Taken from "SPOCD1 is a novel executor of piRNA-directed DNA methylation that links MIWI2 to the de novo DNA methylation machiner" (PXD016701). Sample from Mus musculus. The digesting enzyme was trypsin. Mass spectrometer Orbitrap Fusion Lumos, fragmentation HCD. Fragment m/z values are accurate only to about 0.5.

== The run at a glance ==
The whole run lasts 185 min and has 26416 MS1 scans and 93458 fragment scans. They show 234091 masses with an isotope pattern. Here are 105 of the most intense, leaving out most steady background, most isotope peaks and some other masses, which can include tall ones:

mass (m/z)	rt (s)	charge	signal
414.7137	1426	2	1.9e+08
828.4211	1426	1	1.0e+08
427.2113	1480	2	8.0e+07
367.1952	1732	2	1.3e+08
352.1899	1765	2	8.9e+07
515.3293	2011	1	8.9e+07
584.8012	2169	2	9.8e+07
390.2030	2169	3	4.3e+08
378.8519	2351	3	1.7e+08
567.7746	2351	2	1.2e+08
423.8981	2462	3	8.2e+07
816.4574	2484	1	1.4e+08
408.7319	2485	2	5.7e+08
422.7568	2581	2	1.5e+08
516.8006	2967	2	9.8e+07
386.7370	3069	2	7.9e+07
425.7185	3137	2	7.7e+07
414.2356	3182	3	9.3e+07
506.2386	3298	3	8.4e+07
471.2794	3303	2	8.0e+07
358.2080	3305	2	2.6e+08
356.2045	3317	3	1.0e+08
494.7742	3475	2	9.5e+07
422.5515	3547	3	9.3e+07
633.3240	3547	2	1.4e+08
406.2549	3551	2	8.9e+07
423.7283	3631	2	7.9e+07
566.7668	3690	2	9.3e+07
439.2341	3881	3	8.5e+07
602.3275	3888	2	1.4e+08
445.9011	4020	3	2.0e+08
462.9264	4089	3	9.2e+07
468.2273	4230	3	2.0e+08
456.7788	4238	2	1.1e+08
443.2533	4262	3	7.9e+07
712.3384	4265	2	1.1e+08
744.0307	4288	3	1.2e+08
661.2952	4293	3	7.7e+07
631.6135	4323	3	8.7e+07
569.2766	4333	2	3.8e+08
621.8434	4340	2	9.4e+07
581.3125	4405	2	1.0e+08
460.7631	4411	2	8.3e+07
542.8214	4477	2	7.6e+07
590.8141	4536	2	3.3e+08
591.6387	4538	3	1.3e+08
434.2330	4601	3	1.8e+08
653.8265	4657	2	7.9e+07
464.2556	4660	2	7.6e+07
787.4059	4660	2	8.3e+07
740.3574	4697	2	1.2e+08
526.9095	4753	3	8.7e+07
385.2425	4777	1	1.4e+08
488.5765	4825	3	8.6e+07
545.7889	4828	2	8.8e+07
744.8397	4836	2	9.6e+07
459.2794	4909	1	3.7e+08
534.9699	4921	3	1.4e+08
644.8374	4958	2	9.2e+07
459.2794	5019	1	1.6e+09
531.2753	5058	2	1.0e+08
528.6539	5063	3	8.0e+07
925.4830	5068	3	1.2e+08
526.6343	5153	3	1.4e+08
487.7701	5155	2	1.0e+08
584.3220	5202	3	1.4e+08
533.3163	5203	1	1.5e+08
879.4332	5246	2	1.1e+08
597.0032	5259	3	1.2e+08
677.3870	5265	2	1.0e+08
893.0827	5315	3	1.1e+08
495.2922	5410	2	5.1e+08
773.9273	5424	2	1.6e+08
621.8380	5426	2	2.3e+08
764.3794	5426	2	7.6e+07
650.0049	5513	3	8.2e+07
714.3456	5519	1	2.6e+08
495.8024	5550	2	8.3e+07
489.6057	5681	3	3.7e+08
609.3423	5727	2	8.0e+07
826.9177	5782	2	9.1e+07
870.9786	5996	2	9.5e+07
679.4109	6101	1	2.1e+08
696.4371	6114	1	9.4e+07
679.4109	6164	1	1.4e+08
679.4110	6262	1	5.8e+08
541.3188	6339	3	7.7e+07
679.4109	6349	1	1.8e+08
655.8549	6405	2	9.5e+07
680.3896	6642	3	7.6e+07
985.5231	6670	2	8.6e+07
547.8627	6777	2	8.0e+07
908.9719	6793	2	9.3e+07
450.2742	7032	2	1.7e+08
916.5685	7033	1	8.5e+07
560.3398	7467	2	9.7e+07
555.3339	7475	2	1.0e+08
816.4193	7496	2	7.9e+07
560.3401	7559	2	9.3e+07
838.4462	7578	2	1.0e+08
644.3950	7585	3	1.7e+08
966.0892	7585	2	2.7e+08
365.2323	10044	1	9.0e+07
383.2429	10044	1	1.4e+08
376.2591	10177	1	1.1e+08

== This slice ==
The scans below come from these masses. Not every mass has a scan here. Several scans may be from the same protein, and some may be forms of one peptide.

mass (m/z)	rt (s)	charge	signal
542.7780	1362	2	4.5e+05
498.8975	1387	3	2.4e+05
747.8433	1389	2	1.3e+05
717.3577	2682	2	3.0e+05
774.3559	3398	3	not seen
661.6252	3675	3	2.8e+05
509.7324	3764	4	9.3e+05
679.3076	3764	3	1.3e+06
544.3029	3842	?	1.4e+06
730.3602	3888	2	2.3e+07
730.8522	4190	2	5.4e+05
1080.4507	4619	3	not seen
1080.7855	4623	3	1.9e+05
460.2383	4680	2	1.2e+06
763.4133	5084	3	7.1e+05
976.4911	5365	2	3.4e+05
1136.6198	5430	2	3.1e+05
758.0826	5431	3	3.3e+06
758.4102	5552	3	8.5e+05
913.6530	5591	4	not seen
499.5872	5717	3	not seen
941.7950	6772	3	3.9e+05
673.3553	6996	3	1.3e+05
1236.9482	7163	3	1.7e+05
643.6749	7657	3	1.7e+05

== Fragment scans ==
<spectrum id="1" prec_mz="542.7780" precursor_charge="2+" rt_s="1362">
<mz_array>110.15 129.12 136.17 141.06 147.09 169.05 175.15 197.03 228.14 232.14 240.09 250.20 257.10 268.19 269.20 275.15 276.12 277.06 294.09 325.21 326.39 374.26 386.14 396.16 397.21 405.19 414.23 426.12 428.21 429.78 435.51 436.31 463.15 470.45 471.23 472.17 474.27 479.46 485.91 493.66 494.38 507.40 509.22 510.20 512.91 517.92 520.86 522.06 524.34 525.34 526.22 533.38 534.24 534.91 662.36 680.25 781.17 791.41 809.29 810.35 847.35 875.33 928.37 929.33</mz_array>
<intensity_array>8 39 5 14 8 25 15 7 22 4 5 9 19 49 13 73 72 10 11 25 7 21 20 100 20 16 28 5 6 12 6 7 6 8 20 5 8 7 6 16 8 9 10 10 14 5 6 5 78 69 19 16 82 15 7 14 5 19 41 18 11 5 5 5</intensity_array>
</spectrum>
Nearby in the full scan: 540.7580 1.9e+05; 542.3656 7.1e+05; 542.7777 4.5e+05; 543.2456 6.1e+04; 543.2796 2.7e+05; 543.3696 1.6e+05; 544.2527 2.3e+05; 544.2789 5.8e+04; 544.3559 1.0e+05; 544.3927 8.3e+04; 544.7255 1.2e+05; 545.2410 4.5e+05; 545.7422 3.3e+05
Best match: HREKEETR [99%]
Peak annotations:
m/z 396.16: y6^2
m/z 534.24: y4
m/z 809.29: b6
m/z 791.41: y6
m/z 810.35: b6+i
m/z 405.19: y3 or b3-H2O
m/z 533.38: b4-H2O
m/z 175.15: y1
m/z 680.25: b5
m/z 294.09: b2
m/z 474.27: y7^2

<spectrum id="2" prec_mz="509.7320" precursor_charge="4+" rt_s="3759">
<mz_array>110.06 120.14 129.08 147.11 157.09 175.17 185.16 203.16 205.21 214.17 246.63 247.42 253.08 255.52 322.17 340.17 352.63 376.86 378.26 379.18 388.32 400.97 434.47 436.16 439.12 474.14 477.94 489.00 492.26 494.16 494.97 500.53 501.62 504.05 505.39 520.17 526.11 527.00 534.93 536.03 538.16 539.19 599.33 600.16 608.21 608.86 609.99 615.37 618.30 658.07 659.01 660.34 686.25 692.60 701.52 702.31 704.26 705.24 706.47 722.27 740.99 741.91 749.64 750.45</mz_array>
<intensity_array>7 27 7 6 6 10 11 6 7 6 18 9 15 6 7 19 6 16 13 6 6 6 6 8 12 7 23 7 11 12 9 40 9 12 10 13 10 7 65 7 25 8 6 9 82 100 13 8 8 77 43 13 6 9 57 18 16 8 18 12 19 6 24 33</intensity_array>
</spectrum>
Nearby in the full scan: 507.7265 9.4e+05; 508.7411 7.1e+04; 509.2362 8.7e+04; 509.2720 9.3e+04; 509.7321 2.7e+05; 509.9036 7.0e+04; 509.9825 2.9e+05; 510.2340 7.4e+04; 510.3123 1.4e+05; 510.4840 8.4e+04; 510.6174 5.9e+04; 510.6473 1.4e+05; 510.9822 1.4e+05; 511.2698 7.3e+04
Best match: DHSPTPSVFNSDEERYR [99%]
Peak annotations:
m/z 608.21: y9^2
m/z 658.07: y10^2
m/z 534.93: y8^2
m/z 701.52: y11^2
m/z 500.53: y12^3
m/z 120.14: Imm-F
m/z 538.16: b5
m/z 477.94: y7^2
m/z 340.17: b3
m/z 704.26: b7-H2O
m/z 376.86: y5^2
m/z 253.08: b2
m/z 520.17: b5-H2O
m/z 494.16: y3
m/z 722.27: b7
m/z 439.12: y10^3
m/z 175.17: y1
m/z 505.39: precursor-H2O^4
m/z 539.19: b5+i
m/z 705.24: b7-H2O+i
m/z 322.17: b3-H2O
m/z 110.06: Imm-H
m/z 157.09: y1-H2O

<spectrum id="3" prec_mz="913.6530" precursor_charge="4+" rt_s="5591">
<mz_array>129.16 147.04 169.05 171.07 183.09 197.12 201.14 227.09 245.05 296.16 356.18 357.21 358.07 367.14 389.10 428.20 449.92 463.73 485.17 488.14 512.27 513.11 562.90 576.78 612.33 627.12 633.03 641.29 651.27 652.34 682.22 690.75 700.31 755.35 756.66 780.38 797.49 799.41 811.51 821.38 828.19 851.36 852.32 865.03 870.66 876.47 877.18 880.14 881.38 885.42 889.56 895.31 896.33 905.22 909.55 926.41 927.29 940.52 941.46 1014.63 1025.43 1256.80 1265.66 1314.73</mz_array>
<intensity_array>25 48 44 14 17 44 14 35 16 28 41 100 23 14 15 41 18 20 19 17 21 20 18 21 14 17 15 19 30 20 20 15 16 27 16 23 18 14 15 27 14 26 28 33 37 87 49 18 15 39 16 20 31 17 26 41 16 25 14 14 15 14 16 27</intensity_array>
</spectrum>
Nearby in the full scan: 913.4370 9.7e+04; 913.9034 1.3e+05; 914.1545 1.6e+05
Best match: VPVVKEEDEPEEEDEEEMGHAETYAEYMPIK [99%]
Peak annotations:
m/z 357.21: y3
m/z 876.47: y22^3 or y15-H2O^2
m/z 877.18: b15^2
m/z 147.04: y1
m/z 197.12: b2
m/z 169.05: a2
m/z 885.42: y15^2
m/z 896.33: b8
m/z 651.27: y5
m/z 296.16: b3
m/z 755.35: b13^2 or y13^2
m/z 851.36: y7
m/z 358.07: y3+i
m/z 780.38: y6
m/z 880.14: b23^3
m/z 488.14: y4
m/z 1265.66: y21^2
m/z 690.75: b12^2
m/z 1025.43: b9
m/z 1014.63: y17^2 or y8

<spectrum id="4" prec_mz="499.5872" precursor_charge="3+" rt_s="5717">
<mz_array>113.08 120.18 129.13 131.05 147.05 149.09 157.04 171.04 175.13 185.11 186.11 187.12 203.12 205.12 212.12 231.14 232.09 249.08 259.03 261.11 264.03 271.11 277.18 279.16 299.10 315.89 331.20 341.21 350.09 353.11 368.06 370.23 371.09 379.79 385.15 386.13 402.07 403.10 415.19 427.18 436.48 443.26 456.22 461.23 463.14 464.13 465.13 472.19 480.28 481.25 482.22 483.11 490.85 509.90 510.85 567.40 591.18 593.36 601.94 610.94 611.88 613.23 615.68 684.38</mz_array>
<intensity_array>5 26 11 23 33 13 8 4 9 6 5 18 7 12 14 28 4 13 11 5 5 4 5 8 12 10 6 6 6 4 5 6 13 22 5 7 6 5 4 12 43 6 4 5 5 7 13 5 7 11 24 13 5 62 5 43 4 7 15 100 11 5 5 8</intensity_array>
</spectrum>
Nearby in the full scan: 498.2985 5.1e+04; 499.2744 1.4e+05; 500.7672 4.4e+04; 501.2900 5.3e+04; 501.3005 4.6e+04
Best match: EFSDFIQAVERR [99%]
Peak annotations:
m/z 610.94: y10^2
m/z 509.90: y8^2
m/z 436.48: y7^2
m/z 567.40: y9^2
m/z 120.18: Imm-F
m/z 379.79: y6^2
m/z 601.94: y10-H2O^2
m/z 249.08: a2
m/z 259.03: b2-H2O
m/z 315.89: y5^2
m/z 175.13: y1
m/z 684.38: y11^2
m/z 331.20: y2
m/z 277.18: b2

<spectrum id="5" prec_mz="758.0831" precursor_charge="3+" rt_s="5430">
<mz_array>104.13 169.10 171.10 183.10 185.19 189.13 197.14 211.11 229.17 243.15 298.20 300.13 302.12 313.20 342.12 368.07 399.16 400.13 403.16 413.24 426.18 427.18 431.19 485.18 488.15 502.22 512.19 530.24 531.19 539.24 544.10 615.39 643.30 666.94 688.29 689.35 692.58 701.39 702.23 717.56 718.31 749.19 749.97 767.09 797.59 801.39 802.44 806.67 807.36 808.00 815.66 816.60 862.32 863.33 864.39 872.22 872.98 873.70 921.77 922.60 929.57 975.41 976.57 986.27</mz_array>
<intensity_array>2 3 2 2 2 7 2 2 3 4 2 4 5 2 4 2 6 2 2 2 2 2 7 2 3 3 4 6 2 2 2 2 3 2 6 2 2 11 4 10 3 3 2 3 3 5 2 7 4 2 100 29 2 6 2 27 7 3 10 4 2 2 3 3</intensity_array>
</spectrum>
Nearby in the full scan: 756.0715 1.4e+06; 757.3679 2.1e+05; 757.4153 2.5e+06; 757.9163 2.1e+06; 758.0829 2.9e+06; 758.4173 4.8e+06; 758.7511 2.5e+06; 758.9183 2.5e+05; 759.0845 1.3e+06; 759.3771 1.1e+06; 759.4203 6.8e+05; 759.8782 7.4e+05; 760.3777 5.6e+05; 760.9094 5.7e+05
Best match: MGLEVIPVTSTTNKITVQQGR [99%]
Peak annotations:
m/z 815.66: y15^2
m/z 872.22: y16^2
m/z 921.77: y17^2
m/z 717.56: y13^2
m/z 431.19: b4
m/z 189.13: b2
m/z 530.24: b5
m/z 688.29: y6
m/z 801.39: y7
m/z 302.12: b3
m/z 342.12: y3-H2O
m/z 512.19: b5-H2O
m/z 986.27: y18^2
m/z 767.09: y14^2
m/z 502.22: a5
m/z 488.15: y4
m/z 643.30: b6
m/z 689.35: y6+i
m/z 531.19: b5+i
m/z 666.94: y12^2
m/z 802.44: y7+i

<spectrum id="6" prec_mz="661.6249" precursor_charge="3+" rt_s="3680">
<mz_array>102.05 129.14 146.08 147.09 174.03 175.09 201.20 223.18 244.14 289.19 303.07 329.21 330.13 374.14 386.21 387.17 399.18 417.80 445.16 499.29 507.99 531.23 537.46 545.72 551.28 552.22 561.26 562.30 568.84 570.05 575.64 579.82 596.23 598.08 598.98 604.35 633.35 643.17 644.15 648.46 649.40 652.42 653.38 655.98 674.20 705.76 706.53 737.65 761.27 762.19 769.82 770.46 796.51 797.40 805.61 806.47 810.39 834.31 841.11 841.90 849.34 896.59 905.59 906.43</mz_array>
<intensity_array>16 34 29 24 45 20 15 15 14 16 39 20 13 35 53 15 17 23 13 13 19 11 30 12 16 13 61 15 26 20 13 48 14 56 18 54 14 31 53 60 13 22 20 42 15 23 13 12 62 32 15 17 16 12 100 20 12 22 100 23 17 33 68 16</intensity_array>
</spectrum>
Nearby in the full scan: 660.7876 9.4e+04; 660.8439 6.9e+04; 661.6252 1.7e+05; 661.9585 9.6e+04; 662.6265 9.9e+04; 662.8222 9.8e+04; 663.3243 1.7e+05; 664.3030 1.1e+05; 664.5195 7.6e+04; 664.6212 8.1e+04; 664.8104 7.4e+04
Best match: [+42.0106]-MEAAQDHGPGLC[+57.0215]C[+57.0215]KPGGR [99%]
Peak annotations:
m/z 805.61: y15^2
m/z 841.11: y16^2
m/z 905.59: y17^2
m/z 561.26: y16^3
m/z 648.46: y12^2
m/z 386.21: y4
m/z 579.82: y11^2
m/z 174.03: b1
m/z 303.07: b2
m/z 374.14: b3
m/z 537.46: y15^3
m/z 146.08: a1
m/z 417.80: y7^2
m/z 705.76: y13^2
m/z 834.31: y7
m/z 551.28: y10^2
m/z 289.19: y3
m/z 769.82: y14^2
m/z 674.20: y6
m/z 387.17: y4+i
m/z 445.16: b4
m/z 575.64: b11^2

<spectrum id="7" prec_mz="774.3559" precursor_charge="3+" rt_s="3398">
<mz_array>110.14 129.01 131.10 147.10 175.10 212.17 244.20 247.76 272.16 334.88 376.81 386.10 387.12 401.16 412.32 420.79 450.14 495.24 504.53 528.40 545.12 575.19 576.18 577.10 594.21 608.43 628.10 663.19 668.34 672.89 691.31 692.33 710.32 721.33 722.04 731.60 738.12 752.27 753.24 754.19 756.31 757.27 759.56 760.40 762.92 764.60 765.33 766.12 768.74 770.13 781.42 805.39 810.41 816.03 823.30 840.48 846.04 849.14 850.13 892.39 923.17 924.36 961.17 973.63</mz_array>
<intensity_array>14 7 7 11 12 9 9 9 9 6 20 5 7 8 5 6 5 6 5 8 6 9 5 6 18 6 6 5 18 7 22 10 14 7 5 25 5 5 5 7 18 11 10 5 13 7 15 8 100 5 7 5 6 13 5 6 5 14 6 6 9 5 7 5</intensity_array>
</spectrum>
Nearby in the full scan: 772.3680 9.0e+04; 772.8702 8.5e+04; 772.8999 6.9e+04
Against scan 2, this peptide measures about 285.15 Da heavier. The peaks in common include that scan's y1 and y5^2. Shifted by that mass: scan 2's b5 to 823.30 (b7 here).
Best match: ERDHSPTPSVFNSDEERYR [99%]
Peak annotations:
m/z 768.74: precursor-H2O^3
m/z 731.60: y18^3
m/z 376.81: y5^2
m/z 110.14: Imm-H
m/z 849.14: y14^2
m/z 175.10: y1
m/z 247.76: y3^2
m/z 401.16: b3
m/z 961.17: y16^2
m/z 805.39: b7-H2O
m/z 752.27: y5
m/z 823.30: b7

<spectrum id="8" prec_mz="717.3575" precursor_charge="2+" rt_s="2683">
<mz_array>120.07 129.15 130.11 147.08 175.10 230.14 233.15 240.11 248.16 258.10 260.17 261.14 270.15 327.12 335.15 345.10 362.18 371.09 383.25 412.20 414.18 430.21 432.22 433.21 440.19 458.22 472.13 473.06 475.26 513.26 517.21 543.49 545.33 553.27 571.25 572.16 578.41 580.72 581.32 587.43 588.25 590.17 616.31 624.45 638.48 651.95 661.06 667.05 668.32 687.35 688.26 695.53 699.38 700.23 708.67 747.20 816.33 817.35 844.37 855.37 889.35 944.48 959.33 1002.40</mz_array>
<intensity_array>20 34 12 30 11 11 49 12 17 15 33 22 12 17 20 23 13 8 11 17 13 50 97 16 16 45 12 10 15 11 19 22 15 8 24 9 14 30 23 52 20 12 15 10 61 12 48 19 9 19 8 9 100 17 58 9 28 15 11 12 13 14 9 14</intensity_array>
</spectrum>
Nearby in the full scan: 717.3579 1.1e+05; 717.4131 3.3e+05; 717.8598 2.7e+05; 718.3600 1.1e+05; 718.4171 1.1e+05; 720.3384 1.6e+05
Best match: TGN[+0.9840]SEKEAALPSTK [95%]
Peak annotations:
m/z 432.22: y4
m/z 638.48: y12^2
m/z 708.67: precursor-H2O^2
m/z 129.15: y1-H2O
m/z 580.72: y11^2
m/z 147.08: y1
m/z 816.33: y8
m/z 335.15: y3
m/z 687.35: y7
m/z 667.05: y13^2
m/z 248.16: y2
m/z 433.21: y4+i
m/z 545.33: y5
m/z 616.31: y6
m/z 817.35: y8+i
m/z 1002.40: b10
m/z 944.48: y9
m/z 414.18: y4-H2O
m/z 889.35: b9
m/z 472.13: b5-H2O
m/z 590.17: a6
m/z 230.14: y2-H2O
m/z 747.20: b7
m/z 688.26: y7+i

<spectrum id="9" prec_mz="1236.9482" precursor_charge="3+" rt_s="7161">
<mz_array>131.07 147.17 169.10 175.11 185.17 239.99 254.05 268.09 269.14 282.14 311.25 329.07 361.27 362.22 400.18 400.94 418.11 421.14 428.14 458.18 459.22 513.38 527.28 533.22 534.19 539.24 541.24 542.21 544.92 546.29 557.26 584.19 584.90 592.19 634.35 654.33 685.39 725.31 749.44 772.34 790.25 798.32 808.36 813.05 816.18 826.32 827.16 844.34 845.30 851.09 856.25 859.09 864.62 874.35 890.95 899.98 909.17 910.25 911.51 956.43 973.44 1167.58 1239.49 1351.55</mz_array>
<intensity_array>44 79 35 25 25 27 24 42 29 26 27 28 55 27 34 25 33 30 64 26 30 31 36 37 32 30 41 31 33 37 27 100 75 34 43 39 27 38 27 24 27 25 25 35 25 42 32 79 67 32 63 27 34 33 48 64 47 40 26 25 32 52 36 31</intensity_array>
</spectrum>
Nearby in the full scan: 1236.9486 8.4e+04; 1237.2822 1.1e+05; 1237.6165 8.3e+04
Best match: SKVETPTTPSSPSTPTFAPAVC[+57.0215]LLAPC[+57.0215]YLTGDSVR isolated at M+1 [90%]
Peak annotations:
m/z 844.34: b8
m/z 361.27: y3
m/z 1167.58: y10
m/z 909.17: b18^2
m/z 634.35: y6
m/z 533.22: y5
m/z 527.28: b5-H2O
m/z 813.05: y14^2
m/z 1351.55: y12
m/z 749.44: b15^2
m/z 458.18: y4-H2O
m/z 175.11: y1

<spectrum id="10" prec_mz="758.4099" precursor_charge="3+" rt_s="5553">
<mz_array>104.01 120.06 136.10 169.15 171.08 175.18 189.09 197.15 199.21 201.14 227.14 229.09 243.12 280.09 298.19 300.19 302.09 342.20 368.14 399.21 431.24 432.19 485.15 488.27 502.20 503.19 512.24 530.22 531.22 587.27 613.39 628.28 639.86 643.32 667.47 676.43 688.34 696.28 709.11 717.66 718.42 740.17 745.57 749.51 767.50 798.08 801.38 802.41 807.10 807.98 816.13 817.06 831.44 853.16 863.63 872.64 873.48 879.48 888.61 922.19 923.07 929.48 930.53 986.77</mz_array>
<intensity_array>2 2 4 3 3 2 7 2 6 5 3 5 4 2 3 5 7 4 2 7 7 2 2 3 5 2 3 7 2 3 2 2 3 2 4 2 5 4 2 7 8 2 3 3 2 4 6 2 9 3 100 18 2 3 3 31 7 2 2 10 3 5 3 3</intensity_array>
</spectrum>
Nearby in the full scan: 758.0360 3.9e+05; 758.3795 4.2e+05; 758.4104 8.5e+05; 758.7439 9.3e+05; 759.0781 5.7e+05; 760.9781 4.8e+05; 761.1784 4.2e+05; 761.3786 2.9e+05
Relative to scan 5, this peptide measures about 0.98 Da heavier. The peaks in common include that scan's b6, y4, y6, y7, y14^2, y15^2, y16^2 and y17^2.
Best match: MGLEVIPVTSTTN[+0.9840]KITVQQGR [90%]
Peak annotations:
m/z 816.13: y15^2
m/z 872.64: y16^2
m/z 922.19: y17^2
m/z 807.10: y15-H2O^2
m/z 189.09: b2
m/z 530.22: b5
m/z 302.09: b3
m/z 431.24: b4
m/z 801.38: y7
m/z 929.48: y8
m/z 688.34: y6
m/z 667.47: y12^2
m/z 342.20: y3-H2O
m/z 488.27: y4
m/z 930.53: y8+i
m/z 587.27: y5
m/z 767.50: y14^2
m/z 531.22: b5+i
m/z 643.32: b6
m/z 432.19: b4+i
m/z 802.41: y7+i
m/z 175.18: y1

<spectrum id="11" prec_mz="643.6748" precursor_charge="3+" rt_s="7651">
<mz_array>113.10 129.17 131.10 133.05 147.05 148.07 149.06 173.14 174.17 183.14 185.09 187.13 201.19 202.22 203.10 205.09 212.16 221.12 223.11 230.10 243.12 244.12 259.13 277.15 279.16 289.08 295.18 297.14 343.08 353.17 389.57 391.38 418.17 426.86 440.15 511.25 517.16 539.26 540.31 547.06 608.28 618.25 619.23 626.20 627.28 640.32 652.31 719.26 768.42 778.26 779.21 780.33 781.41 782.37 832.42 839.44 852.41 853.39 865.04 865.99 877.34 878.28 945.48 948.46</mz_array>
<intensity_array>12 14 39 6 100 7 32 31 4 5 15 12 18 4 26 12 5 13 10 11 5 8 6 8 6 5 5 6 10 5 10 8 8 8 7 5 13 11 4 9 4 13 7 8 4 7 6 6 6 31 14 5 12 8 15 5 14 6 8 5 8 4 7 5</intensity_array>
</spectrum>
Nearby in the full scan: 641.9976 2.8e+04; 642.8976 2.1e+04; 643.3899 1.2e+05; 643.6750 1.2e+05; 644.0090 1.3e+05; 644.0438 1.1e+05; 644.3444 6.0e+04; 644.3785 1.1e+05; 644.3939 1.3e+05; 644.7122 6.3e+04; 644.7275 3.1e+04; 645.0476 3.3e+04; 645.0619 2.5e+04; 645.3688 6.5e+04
Best match: TVPLTQVLEAVC[+57.0215]TVENR [99%]
Peak annotations:
m/z 778.26: y6
m/z 173.14: a2
m/z 201.19: b2
m/z 852.41: b8
m/z 779.21: y6+i
m/z 517.16: y4
m/z 618.25: y5
m/z 539.26: y9^2
m/z 389.57: y6^2
m/z 418.17: y3
m/z 865.04: y15^2
m/z 877.34: y7
m/z 426.86: b8^2
m/z 640.32: b6
m/z 853.39: b8+i
m/z 259.13: y4^2
m/z 289.08: y2
m/z 948.46: y8
m/z 878.28: y7+i

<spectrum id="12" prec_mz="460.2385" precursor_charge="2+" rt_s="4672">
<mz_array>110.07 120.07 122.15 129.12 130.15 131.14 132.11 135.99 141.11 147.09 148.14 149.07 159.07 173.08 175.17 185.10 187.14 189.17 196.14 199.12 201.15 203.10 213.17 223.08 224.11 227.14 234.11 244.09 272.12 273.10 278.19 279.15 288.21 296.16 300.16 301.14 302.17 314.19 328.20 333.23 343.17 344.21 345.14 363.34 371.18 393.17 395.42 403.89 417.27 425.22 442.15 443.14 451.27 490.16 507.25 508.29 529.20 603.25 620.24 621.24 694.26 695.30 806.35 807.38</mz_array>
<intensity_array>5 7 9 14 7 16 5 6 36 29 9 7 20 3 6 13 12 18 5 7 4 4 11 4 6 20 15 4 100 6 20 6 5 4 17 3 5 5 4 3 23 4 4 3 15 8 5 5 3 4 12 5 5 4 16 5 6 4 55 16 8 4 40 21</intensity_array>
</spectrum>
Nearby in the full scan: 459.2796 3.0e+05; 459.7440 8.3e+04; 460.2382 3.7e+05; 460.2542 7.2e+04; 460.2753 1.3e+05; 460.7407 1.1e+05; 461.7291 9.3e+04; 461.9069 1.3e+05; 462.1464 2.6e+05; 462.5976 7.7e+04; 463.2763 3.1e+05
Best match: IWINDMK [99%]
Peak annotations:
m/z 272.12: a2
m/z 620.24: y5
m/z 806.35: y6
m/z 147.09: y1
m/z 807.38: y6+i
m/z 278.19: y2
m/z 159.07: Imm-W
m/z 300.16: b2
m/z 507.25: y4
m/z 621.24: y5+i
m/z 129.12: y1-H2O
m/z 393.17: y3
m/z 508.29: y4+i
m/z 490.16: y4-NH3
m/z 603.25: y5-NH3

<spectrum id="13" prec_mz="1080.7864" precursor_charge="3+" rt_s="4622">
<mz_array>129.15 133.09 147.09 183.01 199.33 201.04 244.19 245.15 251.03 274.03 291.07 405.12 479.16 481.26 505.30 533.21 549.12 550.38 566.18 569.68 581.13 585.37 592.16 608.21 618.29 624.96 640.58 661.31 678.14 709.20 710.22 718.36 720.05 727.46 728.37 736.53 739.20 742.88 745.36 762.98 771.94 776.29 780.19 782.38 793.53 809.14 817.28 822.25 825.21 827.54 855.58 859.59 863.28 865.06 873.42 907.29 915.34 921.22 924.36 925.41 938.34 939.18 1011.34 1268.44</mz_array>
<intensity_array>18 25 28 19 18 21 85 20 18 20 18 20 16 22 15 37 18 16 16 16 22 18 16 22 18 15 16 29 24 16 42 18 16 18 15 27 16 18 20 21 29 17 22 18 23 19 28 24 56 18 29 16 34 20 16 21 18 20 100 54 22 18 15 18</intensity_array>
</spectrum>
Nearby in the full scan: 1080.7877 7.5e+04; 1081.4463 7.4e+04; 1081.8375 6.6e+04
Best match: HLSNEEDVSGC[+57.0215]EDC[+57.0215]IIISGTC[+57.0215]SDQSSDPK isolated at M+1 [99%]
Peak annotations:
m/z 924.36: b8
m/z 244.19: y2
m/z 825.21: b7
m/z 925.41: b8+i
m/z 710.22: b6
m/z 533.21: y5
m/z 863.28: y8
m/z 661.31: y6
m/z 147.09: y1
m/z 817.28: b14^2
m/z 581.13: b5
m/z 907.29: b8-NH3
m/z 251.03: b2
m/z 291.07: b5^2
m/z 1268.44: y12
m/z 776.29: y7
m/z 873.42: b15^2
m/z 1011.34: b9

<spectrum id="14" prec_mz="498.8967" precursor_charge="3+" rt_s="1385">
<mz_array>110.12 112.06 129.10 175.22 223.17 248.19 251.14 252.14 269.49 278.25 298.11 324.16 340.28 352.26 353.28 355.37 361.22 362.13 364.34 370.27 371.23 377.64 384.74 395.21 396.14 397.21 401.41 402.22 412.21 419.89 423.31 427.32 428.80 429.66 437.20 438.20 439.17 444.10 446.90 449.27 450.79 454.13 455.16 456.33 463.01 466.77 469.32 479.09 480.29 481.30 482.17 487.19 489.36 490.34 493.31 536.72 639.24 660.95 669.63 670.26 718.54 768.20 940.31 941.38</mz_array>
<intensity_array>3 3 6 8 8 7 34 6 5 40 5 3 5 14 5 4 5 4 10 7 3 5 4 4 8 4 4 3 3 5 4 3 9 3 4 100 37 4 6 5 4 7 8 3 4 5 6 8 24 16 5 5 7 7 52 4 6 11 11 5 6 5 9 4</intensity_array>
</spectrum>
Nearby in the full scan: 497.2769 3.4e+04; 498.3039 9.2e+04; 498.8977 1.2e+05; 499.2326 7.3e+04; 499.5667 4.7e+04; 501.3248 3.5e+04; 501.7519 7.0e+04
Best match: RHESEEGDSHRR [99%]
Peak annotations:
m/z 278.25: y4^2
m/z 352.26: y9-H2O^3
m/z 669.63: y11^2
m/z 660.95: b11^2 or y11-H2O^2
m/z 364.34: y6^2
m/z 428.80: y7^2
m/z 940.31: b8
m/z 175.22: y1
m/z 129.10: a1
m/z 639.24: b5
m/z 768.20: b6
m/z 384.74: b6^2
m/z 941.38: b8+i
m/z 423.31: b3
m/z 536.72: y9^2
m/z 110.12: Imm-H

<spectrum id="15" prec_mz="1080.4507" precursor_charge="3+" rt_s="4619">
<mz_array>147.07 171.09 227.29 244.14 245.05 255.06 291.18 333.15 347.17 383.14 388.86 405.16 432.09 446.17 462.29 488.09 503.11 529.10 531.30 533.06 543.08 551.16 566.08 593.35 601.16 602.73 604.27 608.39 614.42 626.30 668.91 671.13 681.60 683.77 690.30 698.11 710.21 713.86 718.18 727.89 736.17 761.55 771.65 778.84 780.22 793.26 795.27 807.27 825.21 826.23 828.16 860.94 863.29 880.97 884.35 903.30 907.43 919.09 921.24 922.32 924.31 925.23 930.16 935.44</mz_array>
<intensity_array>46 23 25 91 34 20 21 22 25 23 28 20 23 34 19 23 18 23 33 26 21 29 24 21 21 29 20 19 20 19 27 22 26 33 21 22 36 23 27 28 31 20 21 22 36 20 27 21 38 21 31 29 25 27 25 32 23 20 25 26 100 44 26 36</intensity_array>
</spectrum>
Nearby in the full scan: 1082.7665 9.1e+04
Best match: HLSNEEDVSGC[+57.0215]EDC[+57.0215]IIISGTC[+57.0215]SDQSSDPK [90%]
Peak annotations:
m/z 924.31: b8
m/z 244.14: y2
m/z 147.07: y1
m/z 925.23: b8+i
m/z 825.21: b7
m/z 710.21: b6
m/z 446.17: y4
m/z 533.06: y5
m/z 884.35: y16^2
m/z 863.29: y8
m/z 432.09: y8^2
m/z 807.27: b7-H2O
m/z 826.23: b7+i
m/z 291.18: b5^2

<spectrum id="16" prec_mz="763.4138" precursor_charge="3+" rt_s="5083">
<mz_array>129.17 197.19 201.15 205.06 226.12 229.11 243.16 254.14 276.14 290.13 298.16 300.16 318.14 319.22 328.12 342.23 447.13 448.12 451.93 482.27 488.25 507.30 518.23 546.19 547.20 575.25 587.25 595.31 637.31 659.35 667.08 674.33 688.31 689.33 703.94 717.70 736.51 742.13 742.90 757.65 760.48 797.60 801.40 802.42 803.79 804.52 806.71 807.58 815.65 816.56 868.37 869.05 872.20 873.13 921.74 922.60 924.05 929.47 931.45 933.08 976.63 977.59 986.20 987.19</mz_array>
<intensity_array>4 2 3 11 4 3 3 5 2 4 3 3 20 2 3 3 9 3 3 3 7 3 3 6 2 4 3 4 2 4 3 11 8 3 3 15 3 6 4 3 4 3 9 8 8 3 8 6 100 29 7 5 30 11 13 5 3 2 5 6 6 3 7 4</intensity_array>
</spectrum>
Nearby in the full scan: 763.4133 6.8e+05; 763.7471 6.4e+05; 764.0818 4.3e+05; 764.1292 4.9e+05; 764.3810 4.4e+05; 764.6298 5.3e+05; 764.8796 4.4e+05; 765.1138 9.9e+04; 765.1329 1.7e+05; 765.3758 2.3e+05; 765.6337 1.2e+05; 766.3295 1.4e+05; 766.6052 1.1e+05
Compared with scan 5, the neutral mass is about 15.99 Da heavier. Recurring here: that scan's y4, y6, y7, y13^2, y15^2, y16^2, y17^2 and y18^2. Shifted by that mass: that scan's b2 to 205.06, b3 to 318.14, b4 to 447.13, b5 to 546.19, b6 to 659.35.
Best match: M[+15.9949]GLEVIPVTSTTNKITVQQGR [99%]
Peak annotations:
m/z 815.65: y15^2
m/z 872.20: y16^2
m/z 318.14: b3
m/z 717.70: y13^2
m/z 921.74: y17^2
m/z 205.06: b2
m/z 801.40: y7
m/z 447.13: b4
m/z 688.31: y6
m/z 488.25: y4
m/z 986.20: y18^2
m/z 546.19: b5
m/z 290.13: a3
m/z 659.35: b6
m/z 689.33: y6+i
m/z 587.25: y5
m/z 448.12: b4+i
m/z 547.20: b5+i
m/z 929.47: y8

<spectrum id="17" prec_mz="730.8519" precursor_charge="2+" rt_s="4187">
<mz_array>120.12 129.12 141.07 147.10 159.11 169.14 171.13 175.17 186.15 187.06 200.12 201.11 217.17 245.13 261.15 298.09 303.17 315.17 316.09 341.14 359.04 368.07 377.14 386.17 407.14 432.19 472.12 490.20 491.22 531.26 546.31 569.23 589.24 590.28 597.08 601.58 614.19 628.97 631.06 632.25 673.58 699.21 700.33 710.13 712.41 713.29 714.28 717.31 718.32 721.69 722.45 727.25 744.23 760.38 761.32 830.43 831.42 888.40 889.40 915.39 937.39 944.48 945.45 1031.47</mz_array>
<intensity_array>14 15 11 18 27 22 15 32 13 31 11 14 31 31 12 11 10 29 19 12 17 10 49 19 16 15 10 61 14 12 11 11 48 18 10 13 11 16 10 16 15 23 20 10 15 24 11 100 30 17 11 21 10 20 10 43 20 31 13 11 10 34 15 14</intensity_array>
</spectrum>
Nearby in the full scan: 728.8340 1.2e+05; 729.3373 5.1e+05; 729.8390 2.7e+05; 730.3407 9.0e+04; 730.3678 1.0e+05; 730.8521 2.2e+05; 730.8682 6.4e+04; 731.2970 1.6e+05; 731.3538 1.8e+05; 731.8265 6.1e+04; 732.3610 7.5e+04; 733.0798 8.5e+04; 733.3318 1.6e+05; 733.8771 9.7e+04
Best match: ANEN[+0.9840]SNIQVLSDR [65%]; alternatively AN[+0.9840]ENSNIQVLSDR [30%]
Too few site-determining ions to place the modification firmly.
Peak annotations for the first candidate:
m/z 717.31: y6
m/z 490.20: y4
m/z 377.14: y3
m/z 589.24: y5
m/z 830.43: y7
m/z 944.48: y8
m/z 175.17: y1
m/z 718.32: y6+i
m/z 315.17: b3
m/z 727.25: b7-NH3
m/z 831.42: y7+i
m/z 590.28: y5+i
m/z 721.69: precursor-H2O^2
m/z 945.45: y8+i
m/z 491.22: y4+i
m/z 1031.47: y9
m/z 186.15: b2
m/z 614.19: b6-NH3
m/z 298.09: b3-NH3
m/z 744.23: b7

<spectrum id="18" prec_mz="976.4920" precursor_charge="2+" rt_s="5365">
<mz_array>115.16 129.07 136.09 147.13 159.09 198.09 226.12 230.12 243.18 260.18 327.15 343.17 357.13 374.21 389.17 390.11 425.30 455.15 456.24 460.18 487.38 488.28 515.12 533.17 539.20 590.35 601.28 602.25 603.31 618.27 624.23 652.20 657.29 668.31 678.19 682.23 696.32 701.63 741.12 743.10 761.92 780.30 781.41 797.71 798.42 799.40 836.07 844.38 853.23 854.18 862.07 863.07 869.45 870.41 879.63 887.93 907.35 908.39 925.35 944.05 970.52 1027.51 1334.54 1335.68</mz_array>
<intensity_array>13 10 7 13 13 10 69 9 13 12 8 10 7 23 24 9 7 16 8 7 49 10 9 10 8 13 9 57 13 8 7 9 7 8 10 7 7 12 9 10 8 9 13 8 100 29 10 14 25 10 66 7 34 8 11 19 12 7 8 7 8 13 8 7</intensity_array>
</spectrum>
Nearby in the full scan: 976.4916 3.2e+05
Best match: TGAPQYGSYGTAPVN[+0.9840]LNIK [90%]
Peak annotations:
m/z 798.42: y7
m/z 862.07: y16^2
m/z 602.25: y5
m/z 487.38: y4
m/z 869.45: y8
m/z 799.40: y7+i
m/z 374.21: y3
m/z 455.15: b5
m/z 590.35: a6
m/z 603.31: y5+i
m/z 147.13: y1
m/z 1027.51: y10
m/z 243.18: y2-NH3
m/z 159.09: b2
m/z 781.41: y7-NH3
m/z 907.35: b9-H2O
m/z 260.18: y2
m/z 129.07: y1-H2O
m/z 488.28: y4+i
m/z 601.28: b6-NH3
m/z 230.12: b3
m/z 925.35: b9
m/z 668.31: y13^2
m/z 327.15: b4
m/z 970.52: y9
m/z 1334.54: y13
m/z 870.41: y8+i
m/z 618.27: b6
m/z 357.13: y3-NH3
m/z 657.29: b7-H2O
m/z 136.09: Imm-Y
m/z 1335.68: y13+i

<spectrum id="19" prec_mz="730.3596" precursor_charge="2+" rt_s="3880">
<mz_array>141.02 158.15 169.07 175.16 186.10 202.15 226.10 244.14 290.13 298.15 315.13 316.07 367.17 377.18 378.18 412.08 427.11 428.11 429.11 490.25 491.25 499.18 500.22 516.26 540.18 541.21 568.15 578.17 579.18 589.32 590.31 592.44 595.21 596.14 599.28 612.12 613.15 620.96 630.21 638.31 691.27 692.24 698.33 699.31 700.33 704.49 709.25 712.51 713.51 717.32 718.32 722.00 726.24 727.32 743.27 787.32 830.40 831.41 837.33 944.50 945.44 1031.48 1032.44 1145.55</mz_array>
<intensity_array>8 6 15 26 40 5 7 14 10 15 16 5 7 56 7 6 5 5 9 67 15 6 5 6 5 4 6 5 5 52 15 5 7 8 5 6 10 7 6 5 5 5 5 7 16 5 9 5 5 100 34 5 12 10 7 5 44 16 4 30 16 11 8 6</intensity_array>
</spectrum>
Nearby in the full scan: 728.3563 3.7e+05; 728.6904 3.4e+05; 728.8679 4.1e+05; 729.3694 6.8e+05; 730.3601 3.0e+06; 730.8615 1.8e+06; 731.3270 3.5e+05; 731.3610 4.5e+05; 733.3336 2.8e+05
Best match: ANENSNIQVLSDR [99%]
Peak annotations:
m/z 717.32: y6
m/z 490.25: y4
m/z 377.18: y3
m/z 589.32: y5
m/z 830.40: y7
m/z 186.10: b2
m/z 718.32: y6+i
m/z 944.50: y8
m/z 175.16: y1
m/z 700.33: y6-NH3
m/z 315.13: b3
m/z 831.41: y7+i
m/z 945.44: y8+i
m/z 298.15: b3-NH3
m/z 590.31: y5+i
m/z 491.25: y4+i
m/z 169.07: b2-NH3
m/z 726.24: b7-NH3
m/z 1031.48: y9
m/z 613.15: b6-NH3
m/z 290.13: y2
m/z 429.11: b4
m/z 1032.44: y9+i
m/z 743.27: b7
m/z 378.18: y3+i
m/z 699.31: y6-H2O
m/z 1145.55: y10
m/z 499.18: b5-NH3
m/z 412.08: b4-NH3
m/z 630.21: b6

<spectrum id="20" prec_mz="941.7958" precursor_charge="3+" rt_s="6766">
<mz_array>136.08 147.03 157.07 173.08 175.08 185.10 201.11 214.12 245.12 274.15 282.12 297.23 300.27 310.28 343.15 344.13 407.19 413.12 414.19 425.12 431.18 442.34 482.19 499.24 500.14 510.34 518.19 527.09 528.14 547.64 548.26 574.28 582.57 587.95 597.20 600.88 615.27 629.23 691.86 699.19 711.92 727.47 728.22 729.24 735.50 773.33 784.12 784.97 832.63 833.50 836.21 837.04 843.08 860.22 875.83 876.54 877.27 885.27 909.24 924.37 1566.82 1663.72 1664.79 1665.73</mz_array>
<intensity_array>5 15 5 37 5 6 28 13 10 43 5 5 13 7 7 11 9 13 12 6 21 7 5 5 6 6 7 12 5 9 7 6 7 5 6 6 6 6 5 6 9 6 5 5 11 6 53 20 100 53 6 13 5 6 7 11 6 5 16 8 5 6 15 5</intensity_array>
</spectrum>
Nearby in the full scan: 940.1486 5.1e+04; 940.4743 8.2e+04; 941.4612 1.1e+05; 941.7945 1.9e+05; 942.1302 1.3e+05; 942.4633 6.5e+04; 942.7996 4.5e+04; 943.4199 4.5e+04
Best match: SIVNLDSPM[+15.9949]VSPPPDYPGEFFKDVR isolated at M+1 [95%]
Peak annotations:
m/z 832.63: y14^2
m/z 784.12: y13^2
m/z 274.15: y2
m/z 173.08: a2
m/z 201.11: b2
m/z 300.27: b3
m/z 735.50: y12^2
m/z 547.64: y9^2
m/z 875.83: y15^2
m/z 510.34: b5-NH3
m/z 1663.72: y14
m/z 175.08: y1
m/z 136.08: Imm-Y
m/z 157.07: y1-H2O
m/z 282.12: b3-H2O
m/z 1566.82: y13

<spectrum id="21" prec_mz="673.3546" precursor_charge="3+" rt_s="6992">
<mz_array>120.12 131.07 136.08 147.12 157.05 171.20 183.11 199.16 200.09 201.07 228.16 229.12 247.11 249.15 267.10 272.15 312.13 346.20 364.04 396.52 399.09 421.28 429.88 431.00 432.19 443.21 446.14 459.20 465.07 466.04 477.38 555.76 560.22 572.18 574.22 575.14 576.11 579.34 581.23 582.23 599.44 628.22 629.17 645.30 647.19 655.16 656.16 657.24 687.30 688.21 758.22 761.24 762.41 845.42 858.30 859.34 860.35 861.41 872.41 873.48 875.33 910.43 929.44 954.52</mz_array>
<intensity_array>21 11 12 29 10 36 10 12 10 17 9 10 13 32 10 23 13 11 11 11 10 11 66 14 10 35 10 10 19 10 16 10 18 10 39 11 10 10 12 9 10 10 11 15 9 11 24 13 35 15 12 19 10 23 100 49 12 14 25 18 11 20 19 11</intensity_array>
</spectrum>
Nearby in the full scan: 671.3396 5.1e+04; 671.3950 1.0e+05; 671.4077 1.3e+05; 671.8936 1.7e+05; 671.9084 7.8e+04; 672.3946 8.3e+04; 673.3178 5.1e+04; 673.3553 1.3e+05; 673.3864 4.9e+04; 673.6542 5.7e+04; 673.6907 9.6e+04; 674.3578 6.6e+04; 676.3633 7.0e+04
Best match: LYSLLGIDLTAPSNNSSPR [98%]
Peak annotations:
m/z 858.30: y8
m/z 429.88: y8^2
m/z 859.34: y8+i
m/z 249.15: a2
m/z 272.15: y2
m/z 929.44: y9
m/z 761.24: y7
m/z 560.22: y5
m/z 477.38: b4
m/z 136.08: Imm-Y
m/z 346.20: b3-H2O
m/z 875.33: b8
m/z 364.04: b3
m/z 762.41: y7+i
m/z 157.05: y1-H2O
m/z 446.14: y4
m/z 459.20: b4-H2O
m/z 647.19: b6

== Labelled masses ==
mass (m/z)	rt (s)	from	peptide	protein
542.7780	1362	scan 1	HREKEETR	Fip1l1
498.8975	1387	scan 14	RHESEEGDSHRR	Fip1l1
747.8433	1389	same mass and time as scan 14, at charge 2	RHESEEGDSHRR	Fip1l1
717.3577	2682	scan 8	TGN[+0.9840]SEKEAALPSTK	Fip1l1
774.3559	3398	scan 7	ERDHSPTPSVFNSDEERYR	Fip1l1
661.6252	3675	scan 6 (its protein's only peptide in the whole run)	[+42.0106]-MEAAQDHGPGLC[+57.0215]C[+57.0215]KPGGR	UPF0561 protein C2orf68 homolog (Q149G0) (rests on one peptide)
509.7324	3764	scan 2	DHSPTPSVFNSDEERYR	Fip1l1
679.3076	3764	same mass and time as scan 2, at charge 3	DHSPTPSVFNSDEERYR	Fip1l1
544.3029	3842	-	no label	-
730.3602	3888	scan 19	ANENSNIQVLSDR	Fip1l1
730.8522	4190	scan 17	ANEN[+0.9840]SNIQVLSDR (site uncertain)	Fip1l1
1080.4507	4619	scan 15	HLSNEEDVSGC[+57.0215]EDC[+57.0215]IIISGTC[+57.0215]SDQSSDPK	Dnmt3c
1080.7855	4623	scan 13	HLSNEEDVSGC[+57.0215]EDC[+57.0215]IIISGTC[+57.0215]SDQSSDPK isolated at M+1	Dnmt3c
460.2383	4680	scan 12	IWINDMK	Sbno1
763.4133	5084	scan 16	M[+15.9949]GLEVIPVTSTTNKITVQQGR	Fip1l1
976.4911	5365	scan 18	TGAPQYGSYGTAPVN[+0.9840]LNIK	Fip1l1
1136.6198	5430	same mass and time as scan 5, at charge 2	MGLEVIPVTSTTNKITVQQGR	Fip1l1
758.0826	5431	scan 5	MGLEVIPVTSTTNKITVQQGR	Fip1l1
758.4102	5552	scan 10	MGLEVIPVTSTTN[+0.9840]KITVQQGR	Fip1l1
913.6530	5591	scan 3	VPVVKEEDEPEEEDEEEMGHAETYAEYMPIK	Sbno1
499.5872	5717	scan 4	EFSDFIQAVERR	Sbno1
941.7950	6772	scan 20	SIVNLDSPM[+15.9949]VSPPPDYPGEFFKDVR isolated at M+1	Sbno1
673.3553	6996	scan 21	LYSLLGIDLTAPSNNSSPR	Sbno1
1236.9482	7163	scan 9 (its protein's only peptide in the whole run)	SKVETPTTPSSPSTPTFAPAVC[+57.0215]LLAPC[+57.0215]YLTGDSVR isolated at M+1	Tcea3 (rests on one peptide)
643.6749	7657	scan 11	TVPLTQVLEAVC[+57.0215]TVENR	Dnmt3c

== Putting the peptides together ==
- Scans 1, 2, 5, 7, 8, 10, 14, 16, 17, 18 and 19: 8 peptides of Pre-mRNA 3'-end-processing factor FIP1 (Fip1l1, Q9D824). These scans cover residues 104-122, 196-230, 308-320, 475-493, 520-527 and 538-549 of its 581 residues.
- Scans 3, 4, 12, 20 and 21: 5 peptides of Protein strawberry notch homolog 1 (Sbno1, Q689Z5). These scans cover residues 201-207, 217-247, 500-511, 675-693 and 1049-1073 of its 1390 residues.
- Scans 11, 13 and 15: 2 peptides of DNA (cytosine-5)-methyltransferase 3C (Dnmt3c, P0DOY1). These scans cover residues 7-52 of its 740 residues.